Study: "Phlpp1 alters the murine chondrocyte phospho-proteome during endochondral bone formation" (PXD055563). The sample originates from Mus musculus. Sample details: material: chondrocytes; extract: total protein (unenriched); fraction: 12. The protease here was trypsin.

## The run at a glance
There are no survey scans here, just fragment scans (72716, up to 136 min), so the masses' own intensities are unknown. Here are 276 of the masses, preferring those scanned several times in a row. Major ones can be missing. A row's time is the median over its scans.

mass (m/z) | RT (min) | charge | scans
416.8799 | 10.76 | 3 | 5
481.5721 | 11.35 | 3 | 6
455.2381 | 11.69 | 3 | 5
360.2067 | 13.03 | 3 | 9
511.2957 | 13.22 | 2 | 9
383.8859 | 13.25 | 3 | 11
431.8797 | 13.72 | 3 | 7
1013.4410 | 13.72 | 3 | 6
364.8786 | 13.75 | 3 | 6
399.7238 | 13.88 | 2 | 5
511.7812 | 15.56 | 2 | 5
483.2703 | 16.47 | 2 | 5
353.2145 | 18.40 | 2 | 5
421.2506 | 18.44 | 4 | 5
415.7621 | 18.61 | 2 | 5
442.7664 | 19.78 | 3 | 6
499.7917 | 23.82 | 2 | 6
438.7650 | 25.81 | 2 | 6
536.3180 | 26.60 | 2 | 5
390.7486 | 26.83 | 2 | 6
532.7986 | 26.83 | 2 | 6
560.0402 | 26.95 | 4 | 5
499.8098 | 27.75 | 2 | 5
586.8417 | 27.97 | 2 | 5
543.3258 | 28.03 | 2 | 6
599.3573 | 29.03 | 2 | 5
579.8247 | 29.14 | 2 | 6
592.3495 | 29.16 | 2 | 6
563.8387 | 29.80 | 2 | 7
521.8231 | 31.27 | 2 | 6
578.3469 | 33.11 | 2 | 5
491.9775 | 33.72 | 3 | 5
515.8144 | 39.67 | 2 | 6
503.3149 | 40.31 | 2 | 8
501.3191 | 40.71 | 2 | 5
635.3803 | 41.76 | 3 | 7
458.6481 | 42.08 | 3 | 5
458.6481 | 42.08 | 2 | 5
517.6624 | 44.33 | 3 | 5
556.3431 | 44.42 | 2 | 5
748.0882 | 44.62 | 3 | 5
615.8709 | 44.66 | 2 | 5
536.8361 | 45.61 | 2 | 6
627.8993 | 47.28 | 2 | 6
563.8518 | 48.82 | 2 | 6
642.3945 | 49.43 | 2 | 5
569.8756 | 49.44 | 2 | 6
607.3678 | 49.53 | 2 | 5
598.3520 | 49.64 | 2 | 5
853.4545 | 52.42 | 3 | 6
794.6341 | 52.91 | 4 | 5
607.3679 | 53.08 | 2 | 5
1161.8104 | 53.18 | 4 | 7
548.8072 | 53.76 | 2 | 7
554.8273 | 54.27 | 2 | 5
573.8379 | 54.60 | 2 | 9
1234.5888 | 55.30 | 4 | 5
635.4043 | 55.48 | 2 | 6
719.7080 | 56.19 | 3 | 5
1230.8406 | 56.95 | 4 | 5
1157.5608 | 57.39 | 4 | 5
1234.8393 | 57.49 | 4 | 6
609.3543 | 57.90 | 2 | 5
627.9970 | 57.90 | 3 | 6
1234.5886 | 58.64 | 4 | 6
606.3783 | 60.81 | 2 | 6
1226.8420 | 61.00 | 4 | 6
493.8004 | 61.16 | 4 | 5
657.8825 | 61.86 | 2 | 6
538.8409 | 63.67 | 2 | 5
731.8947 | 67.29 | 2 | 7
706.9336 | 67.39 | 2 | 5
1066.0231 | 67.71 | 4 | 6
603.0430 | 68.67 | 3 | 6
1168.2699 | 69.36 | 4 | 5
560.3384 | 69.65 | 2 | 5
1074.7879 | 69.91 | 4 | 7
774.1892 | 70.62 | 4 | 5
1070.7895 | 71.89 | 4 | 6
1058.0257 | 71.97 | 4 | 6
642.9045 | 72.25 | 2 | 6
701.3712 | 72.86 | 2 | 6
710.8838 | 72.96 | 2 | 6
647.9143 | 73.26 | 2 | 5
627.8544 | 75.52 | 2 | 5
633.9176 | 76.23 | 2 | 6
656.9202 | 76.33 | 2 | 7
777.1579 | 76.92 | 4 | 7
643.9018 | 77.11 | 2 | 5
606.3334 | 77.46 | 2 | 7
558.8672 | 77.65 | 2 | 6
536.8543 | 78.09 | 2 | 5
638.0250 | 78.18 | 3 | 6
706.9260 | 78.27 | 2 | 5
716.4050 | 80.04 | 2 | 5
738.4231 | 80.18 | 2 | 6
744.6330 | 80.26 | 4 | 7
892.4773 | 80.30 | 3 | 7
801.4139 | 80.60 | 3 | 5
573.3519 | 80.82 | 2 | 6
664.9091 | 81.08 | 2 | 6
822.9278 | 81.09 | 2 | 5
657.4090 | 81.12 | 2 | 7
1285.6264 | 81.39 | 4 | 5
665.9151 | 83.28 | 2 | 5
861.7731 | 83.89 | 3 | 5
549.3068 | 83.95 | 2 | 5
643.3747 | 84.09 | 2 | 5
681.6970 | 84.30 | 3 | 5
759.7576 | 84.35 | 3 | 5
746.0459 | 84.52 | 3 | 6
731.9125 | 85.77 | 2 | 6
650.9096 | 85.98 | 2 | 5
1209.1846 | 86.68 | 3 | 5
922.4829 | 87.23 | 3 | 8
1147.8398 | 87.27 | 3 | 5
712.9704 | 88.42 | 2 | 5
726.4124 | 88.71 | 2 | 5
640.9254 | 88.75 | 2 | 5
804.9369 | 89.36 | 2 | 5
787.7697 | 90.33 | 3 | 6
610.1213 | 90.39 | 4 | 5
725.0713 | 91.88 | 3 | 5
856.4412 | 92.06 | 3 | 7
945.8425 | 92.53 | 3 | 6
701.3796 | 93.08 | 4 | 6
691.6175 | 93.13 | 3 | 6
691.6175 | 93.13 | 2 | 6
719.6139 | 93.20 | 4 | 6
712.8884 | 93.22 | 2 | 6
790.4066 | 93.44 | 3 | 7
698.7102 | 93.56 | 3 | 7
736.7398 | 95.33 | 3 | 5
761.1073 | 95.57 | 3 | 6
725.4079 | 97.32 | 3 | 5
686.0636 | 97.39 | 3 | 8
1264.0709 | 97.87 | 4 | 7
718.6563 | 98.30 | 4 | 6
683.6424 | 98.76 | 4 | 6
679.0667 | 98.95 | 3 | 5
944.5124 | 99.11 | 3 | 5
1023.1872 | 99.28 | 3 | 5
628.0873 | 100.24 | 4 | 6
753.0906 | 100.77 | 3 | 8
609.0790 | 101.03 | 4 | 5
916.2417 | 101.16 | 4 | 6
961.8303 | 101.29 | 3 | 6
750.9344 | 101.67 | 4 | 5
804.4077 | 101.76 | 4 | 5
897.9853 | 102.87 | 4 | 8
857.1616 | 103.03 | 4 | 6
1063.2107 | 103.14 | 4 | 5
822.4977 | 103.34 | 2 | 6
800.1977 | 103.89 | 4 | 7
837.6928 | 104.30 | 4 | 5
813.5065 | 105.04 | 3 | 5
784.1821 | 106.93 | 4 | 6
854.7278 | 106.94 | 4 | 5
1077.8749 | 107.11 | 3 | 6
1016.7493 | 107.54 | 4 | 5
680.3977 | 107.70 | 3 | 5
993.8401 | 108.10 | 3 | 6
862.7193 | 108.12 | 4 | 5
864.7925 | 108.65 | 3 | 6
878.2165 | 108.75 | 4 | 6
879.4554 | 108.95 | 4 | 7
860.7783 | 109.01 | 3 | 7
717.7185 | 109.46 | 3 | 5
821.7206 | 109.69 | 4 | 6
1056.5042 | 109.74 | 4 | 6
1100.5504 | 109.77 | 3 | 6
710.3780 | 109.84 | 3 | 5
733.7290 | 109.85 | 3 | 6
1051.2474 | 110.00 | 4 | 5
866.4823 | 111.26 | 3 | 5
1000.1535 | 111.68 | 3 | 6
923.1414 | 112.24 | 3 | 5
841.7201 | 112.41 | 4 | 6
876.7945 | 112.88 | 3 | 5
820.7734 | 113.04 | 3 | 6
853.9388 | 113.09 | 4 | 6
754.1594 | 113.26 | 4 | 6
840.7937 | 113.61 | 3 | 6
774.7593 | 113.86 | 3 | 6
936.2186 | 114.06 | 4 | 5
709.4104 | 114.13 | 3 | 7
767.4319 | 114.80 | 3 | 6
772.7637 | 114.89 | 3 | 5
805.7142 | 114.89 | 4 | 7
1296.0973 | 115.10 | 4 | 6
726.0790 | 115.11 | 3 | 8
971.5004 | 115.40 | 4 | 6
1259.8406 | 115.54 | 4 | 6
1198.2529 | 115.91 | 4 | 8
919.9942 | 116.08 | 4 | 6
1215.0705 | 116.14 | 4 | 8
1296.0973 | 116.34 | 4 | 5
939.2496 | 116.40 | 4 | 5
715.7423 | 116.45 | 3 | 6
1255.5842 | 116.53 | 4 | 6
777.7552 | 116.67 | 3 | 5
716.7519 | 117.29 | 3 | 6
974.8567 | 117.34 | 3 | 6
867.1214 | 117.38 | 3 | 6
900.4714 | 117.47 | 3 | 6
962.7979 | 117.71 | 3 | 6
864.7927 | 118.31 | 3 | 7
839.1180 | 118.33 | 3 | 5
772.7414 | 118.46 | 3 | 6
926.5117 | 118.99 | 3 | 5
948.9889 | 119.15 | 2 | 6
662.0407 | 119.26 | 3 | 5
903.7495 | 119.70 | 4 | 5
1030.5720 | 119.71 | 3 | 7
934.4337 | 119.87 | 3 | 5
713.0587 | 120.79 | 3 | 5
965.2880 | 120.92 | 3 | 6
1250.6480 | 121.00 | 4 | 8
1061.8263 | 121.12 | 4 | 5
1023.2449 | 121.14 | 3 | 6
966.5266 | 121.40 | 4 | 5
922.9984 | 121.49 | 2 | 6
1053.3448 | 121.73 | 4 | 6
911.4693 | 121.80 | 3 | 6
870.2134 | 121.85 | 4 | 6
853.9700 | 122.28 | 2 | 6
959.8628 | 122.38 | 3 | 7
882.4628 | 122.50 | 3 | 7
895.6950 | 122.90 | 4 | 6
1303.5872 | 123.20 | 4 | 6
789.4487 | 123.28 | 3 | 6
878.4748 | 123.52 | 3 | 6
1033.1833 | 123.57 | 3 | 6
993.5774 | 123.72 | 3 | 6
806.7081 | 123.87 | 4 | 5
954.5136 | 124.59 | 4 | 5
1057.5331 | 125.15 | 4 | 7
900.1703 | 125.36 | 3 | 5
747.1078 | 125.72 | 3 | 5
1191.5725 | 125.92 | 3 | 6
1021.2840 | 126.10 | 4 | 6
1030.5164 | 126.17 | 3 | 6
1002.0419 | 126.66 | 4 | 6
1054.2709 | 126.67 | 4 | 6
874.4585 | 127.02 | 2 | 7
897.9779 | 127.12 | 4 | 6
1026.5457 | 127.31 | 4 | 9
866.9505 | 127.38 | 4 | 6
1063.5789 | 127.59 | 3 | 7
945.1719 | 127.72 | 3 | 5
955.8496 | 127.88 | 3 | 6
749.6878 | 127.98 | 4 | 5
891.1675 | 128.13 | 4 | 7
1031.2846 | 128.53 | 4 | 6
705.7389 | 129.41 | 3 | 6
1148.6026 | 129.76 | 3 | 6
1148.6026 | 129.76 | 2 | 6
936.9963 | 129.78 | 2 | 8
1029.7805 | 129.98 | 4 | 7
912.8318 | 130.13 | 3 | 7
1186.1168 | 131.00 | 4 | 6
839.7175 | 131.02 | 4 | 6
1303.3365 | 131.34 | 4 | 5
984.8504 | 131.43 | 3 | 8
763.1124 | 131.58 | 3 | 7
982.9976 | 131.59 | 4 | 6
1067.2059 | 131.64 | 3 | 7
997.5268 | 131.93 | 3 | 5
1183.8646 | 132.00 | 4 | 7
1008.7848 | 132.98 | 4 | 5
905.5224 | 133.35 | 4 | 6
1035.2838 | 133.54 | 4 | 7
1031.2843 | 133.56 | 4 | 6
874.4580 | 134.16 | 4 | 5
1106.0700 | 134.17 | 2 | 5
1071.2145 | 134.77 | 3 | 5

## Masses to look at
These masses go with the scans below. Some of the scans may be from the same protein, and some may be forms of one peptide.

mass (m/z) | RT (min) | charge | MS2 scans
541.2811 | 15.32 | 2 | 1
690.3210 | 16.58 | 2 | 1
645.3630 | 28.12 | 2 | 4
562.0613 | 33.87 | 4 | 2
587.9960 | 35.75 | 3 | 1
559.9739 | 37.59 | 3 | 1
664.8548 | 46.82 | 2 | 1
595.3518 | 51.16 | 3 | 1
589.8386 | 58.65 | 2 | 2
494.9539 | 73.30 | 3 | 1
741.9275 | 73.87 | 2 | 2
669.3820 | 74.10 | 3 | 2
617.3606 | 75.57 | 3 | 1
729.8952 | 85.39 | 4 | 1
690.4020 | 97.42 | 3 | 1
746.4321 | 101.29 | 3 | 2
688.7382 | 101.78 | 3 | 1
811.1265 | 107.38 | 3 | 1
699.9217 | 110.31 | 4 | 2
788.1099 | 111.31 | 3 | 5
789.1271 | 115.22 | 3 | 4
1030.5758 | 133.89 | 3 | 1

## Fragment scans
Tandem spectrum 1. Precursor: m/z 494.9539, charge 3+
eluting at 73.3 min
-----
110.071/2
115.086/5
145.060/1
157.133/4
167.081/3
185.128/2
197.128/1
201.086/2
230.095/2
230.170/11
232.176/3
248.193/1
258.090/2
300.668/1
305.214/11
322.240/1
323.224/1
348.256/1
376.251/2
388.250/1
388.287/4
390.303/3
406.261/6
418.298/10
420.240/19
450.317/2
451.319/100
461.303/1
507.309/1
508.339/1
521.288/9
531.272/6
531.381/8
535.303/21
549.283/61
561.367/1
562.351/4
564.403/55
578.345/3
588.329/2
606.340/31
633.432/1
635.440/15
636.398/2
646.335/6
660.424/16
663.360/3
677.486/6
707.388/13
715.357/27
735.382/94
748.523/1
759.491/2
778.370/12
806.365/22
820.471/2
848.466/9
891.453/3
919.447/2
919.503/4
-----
Proposed sequence: [+304.2071]-DEPC[+57.0215]LLK[+304.2071]
Probability correct: 0.99
From: Filamin-B (Flnb, Q80X90)
Assigned peaks: 230.095 = int PC[+57.0215]-CO, 258.090 = int PC[+57.0215], 305.214 = intact tag, 420.240 = b1+, 451.319 = y1+, 521.288 = a2+, 531.272 = b2-H2O+, 549.283 = b2+, 564.403 = y2+, 646.335 = b3+, 677.486 = y3+, 778.370 = a4+, 806.365 = b4+, 891.453 = a5+, 919.447 = b5+

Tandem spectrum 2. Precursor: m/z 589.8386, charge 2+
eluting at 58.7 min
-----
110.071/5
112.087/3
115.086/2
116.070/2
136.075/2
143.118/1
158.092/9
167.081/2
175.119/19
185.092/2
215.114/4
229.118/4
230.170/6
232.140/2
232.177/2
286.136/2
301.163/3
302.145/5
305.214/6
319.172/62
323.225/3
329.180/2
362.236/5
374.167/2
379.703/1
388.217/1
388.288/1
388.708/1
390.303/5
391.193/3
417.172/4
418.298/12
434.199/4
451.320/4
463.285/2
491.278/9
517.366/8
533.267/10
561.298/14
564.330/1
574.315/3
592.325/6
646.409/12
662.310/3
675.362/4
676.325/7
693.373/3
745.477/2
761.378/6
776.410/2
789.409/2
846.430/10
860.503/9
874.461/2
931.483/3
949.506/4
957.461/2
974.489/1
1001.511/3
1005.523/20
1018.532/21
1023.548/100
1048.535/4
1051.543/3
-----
Proposed sequence: [+304.2071]-LVEVDSGR
Probability correct: 0.99
From: Lamin-B1 (Lmnb1, P14733)
Assigned peaks: 112.087 = R-NH3 immonium, 158.092 = y1-NH3+, 175.119 = y1+, 215.114 = y2-NH3+, 232.140 = y2+, 301.163 = y3-H2O+, 302.145 = y3-NH3+, 305.214 = intact tag, 319.172 = y3+, 390.303 = a1+, 417.172 = y4-NH3+, 418.298 = b1+, 434.199 = y4+, 517.366 = b2+, 533.267 = y5+, 646.409 = b3+, 662.310 = y6+, 745.477 = b4+, 761.378 = y7+, 860.503 = b5+

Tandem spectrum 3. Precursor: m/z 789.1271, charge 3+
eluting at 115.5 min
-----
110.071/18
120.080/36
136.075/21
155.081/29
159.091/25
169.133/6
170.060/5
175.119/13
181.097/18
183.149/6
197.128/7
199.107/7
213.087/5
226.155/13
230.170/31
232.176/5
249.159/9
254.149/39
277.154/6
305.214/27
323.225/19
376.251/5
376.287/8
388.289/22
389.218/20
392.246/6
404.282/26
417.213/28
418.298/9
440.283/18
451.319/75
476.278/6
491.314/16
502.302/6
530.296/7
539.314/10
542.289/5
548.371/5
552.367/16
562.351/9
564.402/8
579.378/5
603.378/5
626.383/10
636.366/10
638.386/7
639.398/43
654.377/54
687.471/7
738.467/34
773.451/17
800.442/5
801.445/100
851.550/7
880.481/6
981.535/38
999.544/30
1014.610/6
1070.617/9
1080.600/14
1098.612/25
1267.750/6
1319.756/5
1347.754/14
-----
Proposed sequence: [+304.2071]-VSYFPTVPGVYIVSTK[+304.2071]
Probability correct: 0.99
From: Filamin-B (Flnb, Q80X90)
Assigned peaks: 120.080 = F immonium, 136.075 = Y immonium, 155.081 = int PG, 169.133 = int VP-CO, 181.097 = int PT-H2O, 197.128 = int VP, 199.107 = int PT, 249.159 = int YI-CO, 254.149 = int VPG, 277.154 = int YI, 305.214 = intact tag, 376.287 = a1+, 404.282 = b1+, 417.213 = int PGVY, 451.319 = y1+, 491.314 = b2+, 530.296 = int PGVYI, 552.367 = y2+, 626.383 = a3+, 636.366 = b3-H2O+, 639.398 = y3+, 654.377 = b3+, 738.467 = y4+, 773.451 = a4+, 801.445 = b4+, 851.550 = y5+, 880.481 = b5-H2O+, 999.544 = b6+, 1014.610 = y6+, 1070.617 = a7+, 1080.600 = b7-H2O+, 1098.612 = b7+, 1267.750 = y9+

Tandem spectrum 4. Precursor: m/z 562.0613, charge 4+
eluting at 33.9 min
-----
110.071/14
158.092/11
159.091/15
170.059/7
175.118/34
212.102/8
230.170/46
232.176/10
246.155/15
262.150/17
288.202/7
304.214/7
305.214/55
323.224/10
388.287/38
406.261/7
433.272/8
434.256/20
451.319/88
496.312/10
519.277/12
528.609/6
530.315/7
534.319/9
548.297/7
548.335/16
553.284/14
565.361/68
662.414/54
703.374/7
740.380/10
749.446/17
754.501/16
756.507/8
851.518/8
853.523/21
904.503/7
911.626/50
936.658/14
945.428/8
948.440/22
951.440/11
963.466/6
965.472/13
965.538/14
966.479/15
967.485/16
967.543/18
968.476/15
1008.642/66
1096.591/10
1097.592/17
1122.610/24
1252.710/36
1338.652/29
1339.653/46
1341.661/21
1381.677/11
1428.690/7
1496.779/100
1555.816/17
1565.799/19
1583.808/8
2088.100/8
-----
Proposed sequence: [+304.2071]-K[+304.2071]RN[+0.9840]EDEDSPNK[+304.2071]
Probability correct: 0.98
From: Large ribosomal subunit protein eL31 (Rpl31, P62900)
Assigned peaks: 305.214 = intact tag, 451.319 = y1+, 496.312 = b3-NH3++, 528.609 = b8+++, 548.335 = y2-NH3+, 565.361 = y2+, 662.414 = y3+, 740.380 = b7-NH3++, 749.446 = y4+, 1008.642 = b3+, 1252.710 = b5+, 1496.779 = b7+, 1555.816 = a8+, 1565.799 = b8-H2O+, 1583.808 = b8+

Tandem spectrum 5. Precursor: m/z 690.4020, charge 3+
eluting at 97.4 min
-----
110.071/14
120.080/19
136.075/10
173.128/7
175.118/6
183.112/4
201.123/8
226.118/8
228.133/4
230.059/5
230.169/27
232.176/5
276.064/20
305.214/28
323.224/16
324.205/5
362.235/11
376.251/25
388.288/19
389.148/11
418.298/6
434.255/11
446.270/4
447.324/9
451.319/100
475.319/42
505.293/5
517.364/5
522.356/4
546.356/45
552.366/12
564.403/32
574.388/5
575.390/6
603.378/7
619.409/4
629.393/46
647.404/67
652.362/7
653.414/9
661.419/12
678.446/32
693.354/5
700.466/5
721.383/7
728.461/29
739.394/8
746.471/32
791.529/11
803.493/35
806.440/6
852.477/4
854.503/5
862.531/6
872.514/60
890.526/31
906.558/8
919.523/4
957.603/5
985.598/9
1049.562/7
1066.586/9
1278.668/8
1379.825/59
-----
Proposed sequence: [+304.2071]-AVATVGSIC[+57.0215]DLNLK[+304.2071]
Probability correct: 0.99
From: Filamin-B (Flnb, Q80X90)
Assigned peaks: 173.128 = int TV-CO, 183.112 = int TV-H2O, 201.123 = int TV, 228.133 = int LN, 276.064 = int C[+57.0215]D, 305.214 = intact tag, 376.251 = b1+, 389.148 = int IC[+57.0215]D, 447.324 = a2+, 451.319 = y1+, 475.319 = b2+, 546.356 = b3+, 564.403 = y2+, 619.409 = a4+, 629.393 = b4-H2O+, 647.404 = b4+, 661.419 = y3-NH3+, 678.446 = y3+, 728.461 = b5-H2O+, 746.471 = b5+, 791.529 = y4+, 803.493 = b6+, 862.531 = a7+, 872.514 = b7-H2O+, 890.526 = b7+, 906.558 = y5+, 985.598 = b8-H2O+, 1049.562 = y6-NH3+, 1066.586 = y6+, 1278.668 = b10+

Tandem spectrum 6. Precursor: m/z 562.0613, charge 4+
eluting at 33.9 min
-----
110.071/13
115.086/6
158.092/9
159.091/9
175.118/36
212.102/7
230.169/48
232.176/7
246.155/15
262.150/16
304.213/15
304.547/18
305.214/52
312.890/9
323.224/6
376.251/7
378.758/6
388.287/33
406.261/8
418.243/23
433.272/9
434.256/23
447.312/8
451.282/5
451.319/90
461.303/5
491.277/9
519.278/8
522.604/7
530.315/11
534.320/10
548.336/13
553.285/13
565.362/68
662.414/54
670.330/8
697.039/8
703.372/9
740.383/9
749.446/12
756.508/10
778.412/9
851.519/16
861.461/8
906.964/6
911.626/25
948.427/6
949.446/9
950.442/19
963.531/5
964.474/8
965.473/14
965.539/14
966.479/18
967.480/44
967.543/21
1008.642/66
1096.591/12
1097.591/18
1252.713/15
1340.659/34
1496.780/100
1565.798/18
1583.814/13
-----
Same precursor as scan 4 and at about the same time. The peaks in common include scan 4's b3+, b5+, b7+, b8+, y1+, y2+, y3+ and y4+.
Proposed sequence: [+304.2071]-K[+304.2071]RN[+0.9840]EDEDSPNK[+304.2071]
Probability correct: 0.98
From: Large ribosomal subunit protein eL31 (Rpl31, P62900)
Assigned peaks: 305.214 = intact tag, 418.243 = b5+++, 447.312 = b2++, 451.319 = y1+, 548.336 = y2-NH3+, 565.362 = y2+, 662.414 = y3+, 740.383 = b7-NH3++, 749.446 = y4+, 1008.642 = b3+, 1252.713 = b5+, 1496.780 = b7+, 1565.798 = b8-H2O+, 1583.814 = b8+

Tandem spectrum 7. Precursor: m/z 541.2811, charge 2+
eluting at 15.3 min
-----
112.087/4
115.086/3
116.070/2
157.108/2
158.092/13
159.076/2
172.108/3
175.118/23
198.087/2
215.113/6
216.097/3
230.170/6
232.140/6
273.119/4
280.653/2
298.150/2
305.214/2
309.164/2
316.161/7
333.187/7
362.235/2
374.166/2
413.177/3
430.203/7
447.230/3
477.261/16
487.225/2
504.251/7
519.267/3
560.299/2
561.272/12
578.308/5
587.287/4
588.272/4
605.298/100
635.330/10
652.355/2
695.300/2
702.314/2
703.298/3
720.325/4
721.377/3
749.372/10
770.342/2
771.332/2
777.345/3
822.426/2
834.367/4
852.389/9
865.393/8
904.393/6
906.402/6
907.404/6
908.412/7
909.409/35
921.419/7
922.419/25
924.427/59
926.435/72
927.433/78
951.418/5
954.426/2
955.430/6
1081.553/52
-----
Proposed sequence: [+304.2071]-GDTGNTGR
Probability correct: 0.99
From: Collagen alpha-2(I) chain (Col1a2, Q01149)
Assigned peaks: 112.087 = R-NH3 immonium, 157.108 = y1-H2O+, 158.092 = y1-NH3+, 175.118 = y1+, 215.113 = y2-NH3+, 232.140 = y2+, 273.119 = int TGN, 305.214 = intact tag, 316.161 = y3-NH3+, 333.187 = y3+, 362.235 = b1+, 374.166 = int TGNT, 430.203 = y4-NH3+, 447.230 = y4+, 477.261 = b2+, 487.225 = y5-NH3+, 504.251 = y5+, 560.299 = b3-H2O+, 578.308 = b3+, 587.287 = y6-H2O+, 588.272 = y6-NH3+, 605.298 = y6+, 635.330 = b4+, 702.314 = y7-H2O+, 703.298 = y7-NH3+, 720.325 = y7+, 721.377 = a5+, 749.372 = b5+, 1081.553 = p+

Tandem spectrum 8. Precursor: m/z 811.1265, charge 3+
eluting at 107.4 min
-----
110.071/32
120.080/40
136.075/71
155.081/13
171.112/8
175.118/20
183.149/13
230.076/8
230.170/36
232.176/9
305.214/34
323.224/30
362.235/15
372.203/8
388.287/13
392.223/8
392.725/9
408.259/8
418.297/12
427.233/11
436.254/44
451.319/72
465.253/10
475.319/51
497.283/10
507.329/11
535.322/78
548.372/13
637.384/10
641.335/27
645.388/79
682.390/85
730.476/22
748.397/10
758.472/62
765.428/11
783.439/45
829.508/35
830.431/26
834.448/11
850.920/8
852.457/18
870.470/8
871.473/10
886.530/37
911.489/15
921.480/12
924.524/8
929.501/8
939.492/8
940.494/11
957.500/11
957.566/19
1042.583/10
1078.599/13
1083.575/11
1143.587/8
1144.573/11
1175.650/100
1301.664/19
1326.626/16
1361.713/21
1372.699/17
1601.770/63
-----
Proposed sequence: [+304.2071]-GLP[+15.9949]GIAGALGEPGPLGISGPPGAR
Probability correct: 0.75
From: Collagen alpha-2(I) chain (Col1a2, Q01149), if the peptide is right
Assigned peaks: 175.118 = y1+, 305.214 = intact tag, 362.235 = b1+, 475.319 = b2+, 497.283 = y5+, 535.322 = int PGPLGI, 641.335 = y7+, 645.388 = b4+, 730.476 = a5+, 758.472 = b5+, 829.508 = b6+, 886.530 = b7+, 924.524 = y10+, 957.566 = b8+, 1078.599 = y12+, 1175.650 = y13+, 1361.713 = y15+

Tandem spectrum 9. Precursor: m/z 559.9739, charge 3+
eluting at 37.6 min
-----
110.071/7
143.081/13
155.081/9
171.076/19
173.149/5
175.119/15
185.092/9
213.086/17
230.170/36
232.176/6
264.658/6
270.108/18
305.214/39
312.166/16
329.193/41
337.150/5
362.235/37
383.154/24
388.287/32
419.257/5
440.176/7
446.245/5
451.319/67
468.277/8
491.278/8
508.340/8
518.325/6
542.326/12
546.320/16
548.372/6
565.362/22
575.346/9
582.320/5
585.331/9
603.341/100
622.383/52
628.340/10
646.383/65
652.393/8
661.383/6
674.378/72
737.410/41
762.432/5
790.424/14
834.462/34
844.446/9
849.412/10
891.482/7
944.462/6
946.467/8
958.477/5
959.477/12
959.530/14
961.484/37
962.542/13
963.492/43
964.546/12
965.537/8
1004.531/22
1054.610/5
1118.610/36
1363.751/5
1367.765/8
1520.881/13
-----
Proposed sequence: [+304.2071]-GPSGAP[+15.9949]GPDGNK[+304.2071]
Probability correct: 0.90
From: Collagen alpha-2(I) chain (Col1a2, Q01149)
Assigned peaks: 143.081 = int P[+15.9949]G-CO, 155.081 = int GP, 171.076 = int P[+15.9949]G, 185.092 = int PS, 213.086 = int PD, 270.108 = int GPD, 305.214 = intact tag, 362.235 = b1+, 383.154 = int P[+15.9949]GPD, 440.176 = int P[+15.9949]GPDG, 446.245 = y6++, 451.319 = y1+, 518.325 = a3+, 546.320 = b3+, 565.362 = y2+, 575.346 = a4+, 585.331 = b4-H2O+, 603.341 = b4+, 622.383 = y3+, 646.383 = a5+, 674.378 = b5+, 737.410 = y4+, 834.462 = y5+, 844.446 = b7+, 891.482 = y6+, 1004.531 = y7+

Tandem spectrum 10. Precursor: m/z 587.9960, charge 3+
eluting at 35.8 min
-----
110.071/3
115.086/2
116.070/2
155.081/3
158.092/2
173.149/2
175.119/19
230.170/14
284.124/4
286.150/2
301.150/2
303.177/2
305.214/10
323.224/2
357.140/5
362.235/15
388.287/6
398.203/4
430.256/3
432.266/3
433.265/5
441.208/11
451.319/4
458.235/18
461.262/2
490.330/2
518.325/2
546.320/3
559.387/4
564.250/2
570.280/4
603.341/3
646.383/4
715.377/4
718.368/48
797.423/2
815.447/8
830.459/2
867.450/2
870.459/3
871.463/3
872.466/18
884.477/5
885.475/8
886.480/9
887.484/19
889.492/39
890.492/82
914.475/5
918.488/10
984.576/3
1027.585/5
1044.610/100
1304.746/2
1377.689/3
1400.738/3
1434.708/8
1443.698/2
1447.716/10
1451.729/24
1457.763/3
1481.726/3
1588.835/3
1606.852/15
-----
Proposed sequence: [+304.2071]-GPSGDPGK[+304.2071]PGER
Probability correct: 0.99
From: Collagen alpha-2(I) chain (Col1a2, Q01149)
Assigned peaks: 158.092 = y1-NH3+, 175.119 = y1+, 284.124 = int PGE, 286.150 = y2-H2O+, 305.214 = intact tag, 357.140 = int PSGD, 362.235 = b1+, 441.208 = y4-NH3+, 458.235 = y4+, 518.325 = a3+, 546.320 = b3+, 603.341 = b4+, 718.368 = b5+, 1027.585 = y7-NH3+, 1044.610 = y7+, 1304.746 = b8+, 1400.738 = y11+

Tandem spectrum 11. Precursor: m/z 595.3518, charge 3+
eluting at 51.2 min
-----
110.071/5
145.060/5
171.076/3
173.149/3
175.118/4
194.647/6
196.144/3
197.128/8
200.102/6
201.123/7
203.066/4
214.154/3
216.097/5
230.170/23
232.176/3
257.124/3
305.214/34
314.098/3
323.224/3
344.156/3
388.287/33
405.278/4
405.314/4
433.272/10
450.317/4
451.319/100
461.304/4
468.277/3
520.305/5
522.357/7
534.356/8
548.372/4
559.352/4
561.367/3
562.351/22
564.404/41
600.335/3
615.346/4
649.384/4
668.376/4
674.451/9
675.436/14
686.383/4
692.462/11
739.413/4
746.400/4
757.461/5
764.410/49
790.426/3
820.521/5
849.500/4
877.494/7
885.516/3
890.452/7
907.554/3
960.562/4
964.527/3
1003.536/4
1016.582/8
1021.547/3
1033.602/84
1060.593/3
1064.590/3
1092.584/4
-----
Proposed sequence: K[+304.2071]ESDLSGAQIK[+304.2071]
Probability correct: 0.95
From: Lamin-B1 (Lmnb1, P14733)
Assigned peaks: 145.060 = int SG, 200.102 = int AQ, 201.123 = int LS, 203.066 = int SD, 216.097 = int SGA, 257.124 = int GAQ, 305.214 = intact tag, 344.156 = int SGAQ, 405.314 = a1+, 451.319 = y1+, 534.356 = a2+, 562.351 = b2+, 564.404 = y2+, 649.384 = b3+, 674.451 = y3-H2O+, 675.436 = y3-NH3+, 692.462 = y3+, 746.400 = b4-H2O+, 764.410 = b4+, 820.521 = y5+, 849.500 = a5+, 877.494 = b5+, 907.554 = y6+, 964.527 = b6+, 1003.536 = b7-H2O+, 1021.547 = b7+, 1064.590 = a8+, 1092.584 = b8+

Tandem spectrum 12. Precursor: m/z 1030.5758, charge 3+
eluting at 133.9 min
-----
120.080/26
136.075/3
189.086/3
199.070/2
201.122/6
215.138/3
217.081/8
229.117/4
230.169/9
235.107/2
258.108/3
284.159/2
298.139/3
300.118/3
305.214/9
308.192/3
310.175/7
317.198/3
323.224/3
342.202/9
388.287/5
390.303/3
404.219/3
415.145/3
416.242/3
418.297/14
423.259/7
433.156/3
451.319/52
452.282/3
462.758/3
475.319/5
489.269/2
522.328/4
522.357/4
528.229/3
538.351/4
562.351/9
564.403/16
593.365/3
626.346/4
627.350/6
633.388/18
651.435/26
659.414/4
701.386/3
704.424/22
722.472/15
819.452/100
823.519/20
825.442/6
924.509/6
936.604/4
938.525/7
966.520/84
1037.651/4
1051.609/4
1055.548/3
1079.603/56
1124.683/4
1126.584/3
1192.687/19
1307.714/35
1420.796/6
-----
Proposed sequence: [+304.2071]-LGSAADFLLDISETDLSTLTASIK[+304.2071]
Probability correct: 0.99
From: Filamin-B (Flnb, Q80X90)
Assigned peaks: 120.080 = F immonium, 189.086 = int ST, 199.070 = int SE-H2O, 201.122 = int IS, 215.138 = int TL, 217.081 = int SE, 229.117 = int LD, 258.108 = int AAD, 305.214 = intact tag, 342.202 = int LLD, 390.303 = a1+, 418.297 = b1+, 433.156 = int SETD, 451.319 = y1+, 475.319 = b2+, 489.269 = int DFLL, 562.351 = b3+, 564.403 = y2+, 633.388 = b4+, 651.435 = y3+, 704.424 = b5+, 722.472 = y4+, 819.452 = b6+, 823.519 = y5+, 936.604 = y6+, 938.525 = a7+, 966.520 = b7+, 1037.651 = y7+, 1051.609 = a8+, 1079.603 = b8+, 1124.683 = y8+, 1192.687 = b9+, 1307.714 = b10+, 1420.796 = b11+
Likely interfering peptide: [+304.2071]-FQSSAVMALQEASEAYLVGLFEDTNLC[+57.0215]AIHAK[+304.2071], 4+, precursor 1031.28. Ions: 522.357 = y2+, 659.414 = y3+, 825.442 = b5+, 924.509 = b6+, 1055.548 = b7+, 1126.584 = b8+

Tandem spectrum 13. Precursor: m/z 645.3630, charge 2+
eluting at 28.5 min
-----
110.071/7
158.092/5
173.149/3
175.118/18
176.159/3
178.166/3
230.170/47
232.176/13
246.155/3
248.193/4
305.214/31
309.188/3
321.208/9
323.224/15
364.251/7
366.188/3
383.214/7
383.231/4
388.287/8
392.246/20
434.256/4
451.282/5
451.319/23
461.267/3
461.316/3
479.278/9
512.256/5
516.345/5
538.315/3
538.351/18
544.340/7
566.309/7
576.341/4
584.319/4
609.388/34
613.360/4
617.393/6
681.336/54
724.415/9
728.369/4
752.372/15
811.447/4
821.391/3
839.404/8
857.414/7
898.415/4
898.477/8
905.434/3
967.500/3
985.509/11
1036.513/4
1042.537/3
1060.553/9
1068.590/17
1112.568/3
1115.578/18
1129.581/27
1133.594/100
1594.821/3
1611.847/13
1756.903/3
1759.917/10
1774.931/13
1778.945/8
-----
Proposed sequence: [+304.2071]-SSSDASK[+304.2071]
Probability correct: 0.99
From: Filamin-B (Flnb, Q80X90)
Assigned peaks: 305.214 = intact tag, 364.251 = a1+, 392.246 = b1+, 451.282 = a2+, 451.319 = y1+, 461.267 = b2-H2O+, 479.278 = b2+, 538.315 = a3+, 538.351 = y2+, 566.309 = b3+, 609.388 = y3+, 681.336 = b4+, 724.415 = y4+, 752.372 = b5+, 811.447 = y5+, 821.391 = b6-H2O+, 839.404 = b6+, 898.477 = y6+

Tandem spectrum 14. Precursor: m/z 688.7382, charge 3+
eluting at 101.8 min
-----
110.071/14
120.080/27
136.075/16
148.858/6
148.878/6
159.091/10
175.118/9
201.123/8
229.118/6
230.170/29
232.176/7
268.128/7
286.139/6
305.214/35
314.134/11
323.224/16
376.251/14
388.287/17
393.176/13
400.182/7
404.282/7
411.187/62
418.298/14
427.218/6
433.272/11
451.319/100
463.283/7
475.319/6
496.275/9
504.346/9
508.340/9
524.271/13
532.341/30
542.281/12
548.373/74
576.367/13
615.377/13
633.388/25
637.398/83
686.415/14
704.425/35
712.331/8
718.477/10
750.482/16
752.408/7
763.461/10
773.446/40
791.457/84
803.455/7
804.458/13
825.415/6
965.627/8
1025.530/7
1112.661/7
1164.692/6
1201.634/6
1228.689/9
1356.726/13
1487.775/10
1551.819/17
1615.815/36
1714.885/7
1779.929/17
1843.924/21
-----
Proposed sequence: [+304.2071]-AGVTASPPTDLIWK[+304.2071]
Probability correct: 0.99
From: Lamin-B1 (Lmnb1, P14733)
Assigned peaks: 159.091 = W immonium, 201.123 = int VT, 229.118 = int DL, 305.214 = intact tag, 314.134 = int PTD, 376.251 = b1+, 411.187 = int PPTD, 427.218 = int PTDL, 433.272 = b2+, 451.319 = y1+, 504.346 = a3+, 524.271 = int PPTDL, 532.341 = b3+, 615.377 = b4-H2O+, 633.388 = b4+, 637.398 = y2+, 686.415 = b5-H2O+, 704.425 = b5+, 750.482 = y3+, 763.461 = a6+, 773.446 = b6-H2O+, 791.457 = b6+, 1201.634 = b10+

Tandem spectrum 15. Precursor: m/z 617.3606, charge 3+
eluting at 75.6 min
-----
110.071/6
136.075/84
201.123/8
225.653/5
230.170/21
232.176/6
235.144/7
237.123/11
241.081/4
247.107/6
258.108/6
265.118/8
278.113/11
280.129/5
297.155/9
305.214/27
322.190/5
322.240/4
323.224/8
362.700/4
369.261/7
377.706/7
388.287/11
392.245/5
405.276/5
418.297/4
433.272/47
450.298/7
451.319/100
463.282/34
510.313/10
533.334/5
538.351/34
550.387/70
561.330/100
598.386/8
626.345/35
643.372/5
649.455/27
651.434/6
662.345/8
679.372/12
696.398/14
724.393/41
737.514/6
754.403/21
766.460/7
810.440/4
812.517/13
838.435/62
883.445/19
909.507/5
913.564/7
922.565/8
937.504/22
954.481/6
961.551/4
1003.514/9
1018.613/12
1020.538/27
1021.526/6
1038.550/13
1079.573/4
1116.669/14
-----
Proposed sequence: [+304.2071]-QQYNVTYVVK[+304.2071]
Probability correct: 0.99
From: Filamin-B (Flnb, Q80X90)
Assigned peaks: 136.075 = Y immonium, 201.123 = int VT, 237.123 = int TY-CO, 247.107 = int TY-H2O, 265.118 = int TY, 278.113 = int YN, 305.214 = intact tag, 405.276 = a1+, 433.272 = b1+, 451.319 = y1+, 533.334 = a2+, 550.387 = y2+, 561.330 = b2+, 649.455 = y3+, 696.398 = a3+, 724.393 = b3+, 810.440 = a4+, 812.517 = y4+, 838.435 = b4+, 909.507 = a5+, 913.564 = y5+, 937.504 = b5+, 1020.538 = b6-H2O+, 1021.526 = b6-NH3+, 1038.550 = b6+

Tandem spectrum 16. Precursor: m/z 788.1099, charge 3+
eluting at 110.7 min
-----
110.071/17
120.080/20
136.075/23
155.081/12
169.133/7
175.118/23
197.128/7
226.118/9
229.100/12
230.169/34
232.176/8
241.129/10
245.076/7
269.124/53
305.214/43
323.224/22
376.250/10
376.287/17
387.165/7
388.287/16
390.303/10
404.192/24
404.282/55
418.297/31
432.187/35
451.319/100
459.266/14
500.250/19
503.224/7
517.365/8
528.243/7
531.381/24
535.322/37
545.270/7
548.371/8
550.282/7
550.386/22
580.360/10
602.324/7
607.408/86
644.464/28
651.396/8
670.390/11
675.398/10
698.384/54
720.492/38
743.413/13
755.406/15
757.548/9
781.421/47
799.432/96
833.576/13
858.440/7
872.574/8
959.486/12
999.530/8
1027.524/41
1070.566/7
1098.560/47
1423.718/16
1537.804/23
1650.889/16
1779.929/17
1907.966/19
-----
Proposed sequence: [+304.2071]-VMYTPMAPGNYLIGVK[+304.2071]
Probability correct: 0.99
From: Filamin-B (Flnb, Q80X90)
Assigned peaks: 136.075 = Y immonium, 155.081 = int PG, 226.118 = int APG, 229.100 = int PM, 269.124 = int PGN, 305.214 = intact tag, 376.287 = a1+, 404.282 = b1+, 432.187 = int PGNY, 451.319 = y1+, 535.322 = b2+, 545.270 = int PGNYL, 550.386 = y2+, 607.408 = y3+, 670.390 = a3+, 698.384 = b3+, 720.492 = y4+, 781.421 = b4-H2O+, 799.432 = b4+, 833.576 = y5+, 999.530 = a6+, 1027.524 = b6+, 1070.566 = a7+, 1098.560 = b7+
Likely interfering peptide: [+304.2071]-IIILDEADSMTDGAQQALR, 3+, precursor 788.75. Ions: 175.118 = y1+, 531.381 = b2+, 644.464 = b3+, 743.413 = y7+, 757.548 = b4+, 858.440 = y8+, 872.574 = b5+, 959.486 = y9+

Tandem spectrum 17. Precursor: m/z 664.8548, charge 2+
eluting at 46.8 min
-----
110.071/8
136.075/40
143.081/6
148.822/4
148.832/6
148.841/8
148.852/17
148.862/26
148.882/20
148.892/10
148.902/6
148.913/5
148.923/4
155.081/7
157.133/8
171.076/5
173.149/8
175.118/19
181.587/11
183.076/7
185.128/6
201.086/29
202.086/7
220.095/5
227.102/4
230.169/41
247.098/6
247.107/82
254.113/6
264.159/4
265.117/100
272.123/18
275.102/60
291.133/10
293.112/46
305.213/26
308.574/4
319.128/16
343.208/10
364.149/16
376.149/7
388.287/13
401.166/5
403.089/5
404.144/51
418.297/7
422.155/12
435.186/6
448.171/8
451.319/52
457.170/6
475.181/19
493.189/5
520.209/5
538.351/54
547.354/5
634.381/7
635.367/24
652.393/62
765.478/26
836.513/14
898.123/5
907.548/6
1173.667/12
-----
Proposed sequence: EYEAALNSK[+304.2071]
Probability correct: 0.99
From: Lamin-B1 (Lmnb1, P14733)
Assigned peaks: 136.075 = Y immonium, 143.081 = int AA, 157.133 = int AL-CO, 183.076 = int EA-H2O, 185.128 = int AL, 201.086 = int EA, 254.113 = int EAA-H2O, 265.117 = a2+, 272.123 = int EAA, 275.102 = b2-H2O+, 293.112 = b2+, 305.213 = intact tag, 364.149 = int YEA, 404.144 = b3-H2O+, 422.155 = b3+, 435.186 = int YEAA, 451.319 = y1+, 475.181 = b4-H2O+, 493.189 = b4+, 538.351 = y2+, 634.381 = y3-H2O+, 635.367 = y3-NH3+, 652.393 = y3+, 765.478 = y4+, 836.513 = y5+, 907.548 = y6+

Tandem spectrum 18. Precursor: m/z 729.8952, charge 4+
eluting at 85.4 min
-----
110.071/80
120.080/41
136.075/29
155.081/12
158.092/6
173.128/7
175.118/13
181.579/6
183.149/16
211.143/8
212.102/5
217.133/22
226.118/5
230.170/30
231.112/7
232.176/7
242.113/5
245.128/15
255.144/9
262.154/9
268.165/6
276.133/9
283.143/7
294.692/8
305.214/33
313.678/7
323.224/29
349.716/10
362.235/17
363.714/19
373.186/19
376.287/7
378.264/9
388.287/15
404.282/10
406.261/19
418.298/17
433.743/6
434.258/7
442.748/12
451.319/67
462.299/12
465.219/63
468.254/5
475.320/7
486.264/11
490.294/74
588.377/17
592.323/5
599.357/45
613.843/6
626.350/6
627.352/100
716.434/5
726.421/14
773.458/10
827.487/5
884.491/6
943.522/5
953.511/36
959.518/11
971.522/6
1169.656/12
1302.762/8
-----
Proposed sequence: [+304.2071]-GQHVTGSPFQFTVGPLGEGGAHK[+304.2071]
Probability correct: 0.99
From: Filamin-B (Flnb, Q80X90)
Assigned peaks: 110.071 = H immonium, 120.080 = F immonium, 155.081 = int GP, 183.149 = int PL-CO, 211.143 = int PL, 217.133 = int PF-CO, 242.113 = int GSP, 245.128 = int PF, 268.165 = int GPL, 276.133 = int FQ, 294.692 = y2++, 305.214 = intact tag, 362.235 = b1+, 363.714 = b4++, 373.186 = int PFQ, 433.743 = b6-H2O++, 442.748 = b6++, 451.319 = y1+, 462.299 = a2+, 486.264 = b7++, 490.294 = b2+, 588.377 = y2+, 599.357 = a3+, 613.843 = y10++, 627.352 = b3+, 716.434 = y4+, 726.421 = b4+, 773.458 = y5+, 884.491 = b6+, 943.522 = a7+, 953.511 = b7-H2O+, 959.518 = y7+, 971.522 = b7+, 1169.656 = y9+

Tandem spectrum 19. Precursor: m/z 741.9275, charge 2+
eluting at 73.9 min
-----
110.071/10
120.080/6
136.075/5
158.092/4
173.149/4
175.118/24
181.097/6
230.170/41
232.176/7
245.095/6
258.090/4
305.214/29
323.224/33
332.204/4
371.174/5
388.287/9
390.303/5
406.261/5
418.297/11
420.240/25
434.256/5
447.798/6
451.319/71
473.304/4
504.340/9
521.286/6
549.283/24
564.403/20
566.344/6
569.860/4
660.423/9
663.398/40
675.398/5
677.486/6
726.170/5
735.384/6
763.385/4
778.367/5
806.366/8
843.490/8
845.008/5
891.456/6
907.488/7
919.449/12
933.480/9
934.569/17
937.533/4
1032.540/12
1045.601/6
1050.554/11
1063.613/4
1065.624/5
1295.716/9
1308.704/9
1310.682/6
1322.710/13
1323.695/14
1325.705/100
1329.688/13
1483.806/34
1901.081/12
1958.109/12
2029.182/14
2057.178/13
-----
Same neutral mass as scan 1, at another charge. Shared peaks include that scan's b1+, b2+, b4+, b5+, y1+, y2+ and y3+.
Proposed sequence: [+304.2071]-DEPC[+57.0215]LLK[+304.2071]
Probability correct: 0.98
From: Filamin-B (Flnb, Q80X90)
Assigned peaks: 305.214 = intact tag, 371.174 = int PC[+57.0215]L, 420.240 = b1+, 451.319 = y1+, 521.286 = a2+, 549.283 = b2+, 564.403 = y2+, 677.486 = y3+, 778.367 = a4+, 806.366 = b4+, 891.456 = a5+, 919.449 = b5+, 934.569 = y5+, 1032.540 = b6+, 1045.601 = y6-H2O+, 1063.613 = y6+

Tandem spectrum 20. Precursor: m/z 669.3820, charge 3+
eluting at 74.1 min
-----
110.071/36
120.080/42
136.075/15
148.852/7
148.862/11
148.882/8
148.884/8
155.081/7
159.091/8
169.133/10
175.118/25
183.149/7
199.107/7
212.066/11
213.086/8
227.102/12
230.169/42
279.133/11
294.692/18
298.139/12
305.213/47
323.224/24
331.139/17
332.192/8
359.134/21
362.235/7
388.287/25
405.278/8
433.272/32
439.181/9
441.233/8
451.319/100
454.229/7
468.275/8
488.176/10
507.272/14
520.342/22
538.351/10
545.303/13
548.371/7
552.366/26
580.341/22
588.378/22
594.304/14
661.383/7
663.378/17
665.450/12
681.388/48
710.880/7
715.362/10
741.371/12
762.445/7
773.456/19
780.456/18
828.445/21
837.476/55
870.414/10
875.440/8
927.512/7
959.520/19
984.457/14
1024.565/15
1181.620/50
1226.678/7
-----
Compared with scan 18, this peptide measures about 910.43 Da lighter. Recurring here: scan 18's y1+, y2+, y2++, y5+ and y7+.
Proposed sequence: [+304.2071]-QFTVGPLGEGGAHK[+304.2071]
Probability correct: 0.99
From: Filamin-B (Flnb, Q80X90) (or a close relative)
Assigned peaks: 110.071 = H immonium, 120.080 = F immonium, 155.081 = int GP, 294.692 = y2++, 305.213 = intact tag, 405.278 = a1+, 433.272 = b1+, 451.319 = y1+, 454.229 = int PLGEG, 580.341 = b2+, 588.378 = y2+, 663.378 = y11++, 681.388 = b3+, 762.445 = b4-H2O+, 773.456 = y5+, 780.456 = b4+, 837.476 = b5+, 959.520 = y7+, 1226.678 = y10+

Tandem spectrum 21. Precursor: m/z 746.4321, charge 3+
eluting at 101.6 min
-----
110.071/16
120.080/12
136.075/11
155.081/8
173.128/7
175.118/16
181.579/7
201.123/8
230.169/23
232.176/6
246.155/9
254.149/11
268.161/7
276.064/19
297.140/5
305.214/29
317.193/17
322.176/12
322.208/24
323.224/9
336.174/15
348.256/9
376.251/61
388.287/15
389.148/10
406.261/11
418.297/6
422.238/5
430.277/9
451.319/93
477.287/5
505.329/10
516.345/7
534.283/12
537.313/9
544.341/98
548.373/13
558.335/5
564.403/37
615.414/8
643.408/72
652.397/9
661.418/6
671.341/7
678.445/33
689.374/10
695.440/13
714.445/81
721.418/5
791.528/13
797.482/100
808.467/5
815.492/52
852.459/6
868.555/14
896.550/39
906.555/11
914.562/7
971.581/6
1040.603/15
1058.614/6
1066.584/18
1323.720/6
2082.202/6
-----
Compared with scan 5, this peptide measures about 168.09 Da heavier. The peaks in common include scan 5's b1+, y1+, y2+, y3+, y4+, y5+ and y6+. Moved by the same mass: that scan's b2+ to 643.408 (b4+ here), b3+ to 714.445 (b5+ here), b4+ to 815.492 (b6+ here), b5+ to 914.562 (b7+ here), b6+ to 971.581 (b8+ here).
Proposed sequence: [+304.2071]-APAVATVGSIC[+57.0215]DLNLK[+304.2071]
Probability correct: 0.99
From: Filamin-B (Flnb, Q80X90)
Assigned peaks: 173.128 = int TV-CO, 201.123 = int TV, 276.064 = int C[+57.0215]D, 305.214 = intact tag, 348.256 = a1+, 376.251 = b1+, 389.148 = int IC[+57.0215]D, 451.319 = y1+, 516.345 = a3+, 544.341 = b3+, 564.403 = y2+, 615.414 = a4+, 643.408 = b4+, 661.418 = y3-NH3+, 678.445 = y3+, 714.445 = b5+, 791.528 = y4+, 797.482 = b6-H2O+, 815.492 = b6+, 896.550 = b7-H2O+, 906.555 = y5+, 914.562 = b7+, 971.581 = b8+, 1040.603 = b9-H2O+, 1058.614 = b9+, 1066.584 = y6+, 1323.720 = y9+

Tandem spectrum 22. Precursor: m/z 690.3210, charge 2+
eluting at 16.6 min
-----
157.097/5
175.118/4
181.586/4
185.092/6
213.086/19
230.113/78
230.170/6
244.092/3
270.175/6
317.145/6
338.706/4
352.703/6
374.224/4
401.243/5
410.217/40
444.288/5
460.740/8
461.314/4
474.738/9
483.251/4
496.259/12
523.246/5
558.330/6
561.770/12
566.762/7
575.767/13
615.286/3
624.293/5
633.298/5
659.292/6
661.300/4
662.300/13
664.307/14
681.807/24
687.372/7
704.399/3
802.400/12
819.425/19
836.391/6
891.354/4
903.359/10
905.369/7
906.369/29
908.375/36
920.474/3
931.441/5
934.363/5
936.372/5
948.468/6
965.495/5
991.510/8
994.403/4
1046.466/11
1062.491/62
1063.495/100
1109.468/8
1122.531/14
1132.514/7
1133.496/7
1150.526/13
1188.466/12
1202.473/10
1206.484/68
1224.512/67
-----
Proposed sequence: [+304.2071]-RNEDEDSPN
Probability correct: 0.99
From: Large ribosomal subunit protein eL31 (Rpl31, P62900)
Assigned peaks: 157.097 = int SP-CO, 185.092 = int SP, 213.086 = y2-NH3+, 230.113 = y2+, 244.092 = int NE, 317.145 = y3+, 410.217 = b4++, 461.314 = b1+, 474.738 = b5++, 523.246 = b6-H2O++, 558.330 = b2-NH3+, 566.762 = b7-H2O++, 575.767 = b7++, 615.286 = b8-H2O++, 624.293 = b8++, 681.807 = p-NH3++, 687.372 = b3-NH3+, 704.399 = b3+, 802.400 = b4-NH3+, 819.425 = b4+, 920.474 = a5+, 931.441 = b5-NH3+, 948.468 = b5+, 1046.466 = b6-NH3+, 1063.495 = b6+, 1122.531 = a7+, 1132.514 = b7-H2O+, 1133.496 = b7-NH3+, 1150.526 = b7+

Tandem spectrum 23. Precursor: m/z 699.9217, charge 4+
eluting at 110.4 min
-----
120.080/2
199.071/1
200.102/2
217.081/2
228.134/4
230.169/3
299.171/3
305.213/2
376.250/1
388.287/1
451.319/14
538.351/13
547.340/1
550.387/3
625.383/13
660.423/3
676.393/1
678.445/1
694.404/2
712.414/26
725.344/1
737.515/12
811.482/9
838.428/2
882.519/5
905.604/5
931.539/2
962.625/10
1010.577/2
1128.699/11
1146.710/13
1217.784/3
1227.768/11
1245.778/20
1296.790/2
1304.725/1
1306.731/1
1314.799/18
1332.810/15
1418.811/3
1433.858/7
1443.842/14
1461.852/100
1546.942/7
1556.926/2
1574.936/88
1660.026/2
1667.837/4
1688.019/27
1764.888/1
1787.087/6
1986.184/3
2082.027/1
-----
Proposed sequence: [+304.2071]-K[+304.2071]PAGPSVSELIVQAVSSSK[+304.2071]
Probability correct: 0.99
From: Histone H1.1 (H1-1, P43275)
Assigned peaks: 199.071 = int SE-H2O, 200.102 = int QA, 217.081 = int SE, 228.134 = int VQ, 299.171 = int VQA, 305.213 = intact tag, 451.319 = y1+, 538.351 = y2+, 625.383 = y3+, 694.404 = y4-H2O+, 712.414 = y4+, 737.515 = b1+, 811.482 = y5+, 882.519 = y6+, 905.604 = b3+, 962.625 = b4+, 1010.577 = y7+, 1128.699 = b6-H2O+, 1146.710 = b6+, 1217.784 = a7+, 1227.768 = b7-H2O+, 1245.778 = b7+, 1314.799 = b8-H2O+, 1332.810 = b8+, 1433.858 = a9+, 1443.842 = b9-H2O+, 1461.852 = b9+, 1546.942 = a10+, 1556.926 = b10-H2O+, 1574.936 = b10+, 1660.026 = a11+, 1688.019 = b11+, 1787.087 = b12+, 1986.184 = b14+

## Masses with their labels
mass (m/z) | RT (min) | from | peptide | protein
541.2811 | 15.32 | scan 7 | [+304.2071]-GDTGNTGR | Col1a2
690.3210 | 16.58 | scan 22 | [+304.2071]-RNEDEDSPN | Rpl31
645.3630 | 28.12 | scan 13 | [+304.2071]-SSSDASK[+304.2071] | Flnb
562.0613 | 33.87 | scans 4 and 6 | [+304.2071]-K[+304.2071]RN[+0.9840]EDEDSPNK[+304.2071] | Rpl31
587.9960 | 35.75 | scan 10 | [+304.2071]-GPSGDPGK[+304.2071]PGER | Col1a2
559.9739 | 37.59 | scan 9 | [+304.2071]-GPSGAP[+15.9949]GPDGNK[+304.2071] | Col1a2
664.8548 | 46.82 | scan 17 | EYEAALNSK[+304.2071] | Lmnb1
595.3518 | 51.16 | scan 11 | K[+304.2071]ESDLSGAQIK[+304.2071] | Lmnb1
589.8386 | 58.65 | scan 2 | [+304.2071]-LVEVDSGR | Lmnb1
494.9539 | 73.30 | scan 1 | [+304.2071]-DEPC[+57.0215]LLK[+304.2071] | Flnb
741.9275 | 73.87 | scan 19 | [+304.2071]-DEPC[+57.0215]LLK[+304.2071] | Flnb
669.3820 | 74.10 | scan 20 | [+304.2071]-QFTVGPLGEGGAHK[+304.2071] | Flnb (or a close relative)
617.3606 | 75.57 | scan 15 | [+304.2071]-QQYNVTYVVK[+304.2071] | Flnb
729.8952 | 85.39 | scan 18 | [+304.2071]-GQHVTGSPFQFTVGPLGEGGAHK[+304.2071] | Flnb
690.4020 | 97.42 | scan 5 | [+304.2071]-AVATVGSIC[+57.0215]DLNLK[+304.2071] | Flnb
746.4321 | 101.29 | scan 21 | [+304.2071]-APAVATVGSIC[+57.0215]DLNLK[+304.2071] | Flnb
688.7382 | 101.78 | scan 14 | [+304.2071]-AGVTASPPTDLIWK[+304.2071] | Lmnb1
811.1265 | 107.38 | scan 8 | [+304.2071]-GLP[+15.9949]GIAGALGEPGPLGISGPPGAR (uncertain) | Col1a2, if the peptide is right
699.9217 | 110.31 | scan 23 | [+304.2071]-K[+304.2071]PAGPSVSELIVQAVSSSK[+304.2071] | H1-1
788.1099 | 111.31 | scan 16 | [+304.2071]-VMYTPMAPGNYLIGVK[+304.2071] | Flnb
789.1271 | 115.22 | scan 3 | [+304.2071]-VSYFPTVPGVYIVSTK[+304.2071] | Flnb
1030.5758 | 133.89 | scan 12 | [+304.2071]-LGSAADFLLDISETDLSTLTASIK[+304.2071] | Flnb

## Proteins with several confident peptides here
- Scans 1, 3, 5, 12, 13, 15, 16, 18, 19, 20 and 21: 10 peptides of Filamin-B (Flnb, Q80X90). These scans cover residues 1920-1943, 1949-1955, 2059-2074, 2105-2120, 2173-2195, 2440-2455, 2508-2514 and 2567-2576 of its 2602 residues. 1 of the peptides could also come from a close relative.
- Scans 2, 11, 14 and 17: 4 peptides of Lamin-B1 (Lmnb1, P14733). These scans cover residues 125-135, 138-146, 228-235 and 504-517 of its 588 residues.
- Scans 4, 6 and 22: 2 peptides of Large ribosomal subunit protein eL31 (Rpl31, P62900). These scans cover residues 91-101 of its 125 residues.
- Scans 7, 9 and 10: 3 peptides of Collagen alpha-2(I) chain (Col1a2, Q01149). These scans cover residues 505-516, 616-627 and 670-677 of its 1372 residues. Scan 8 may belong here too.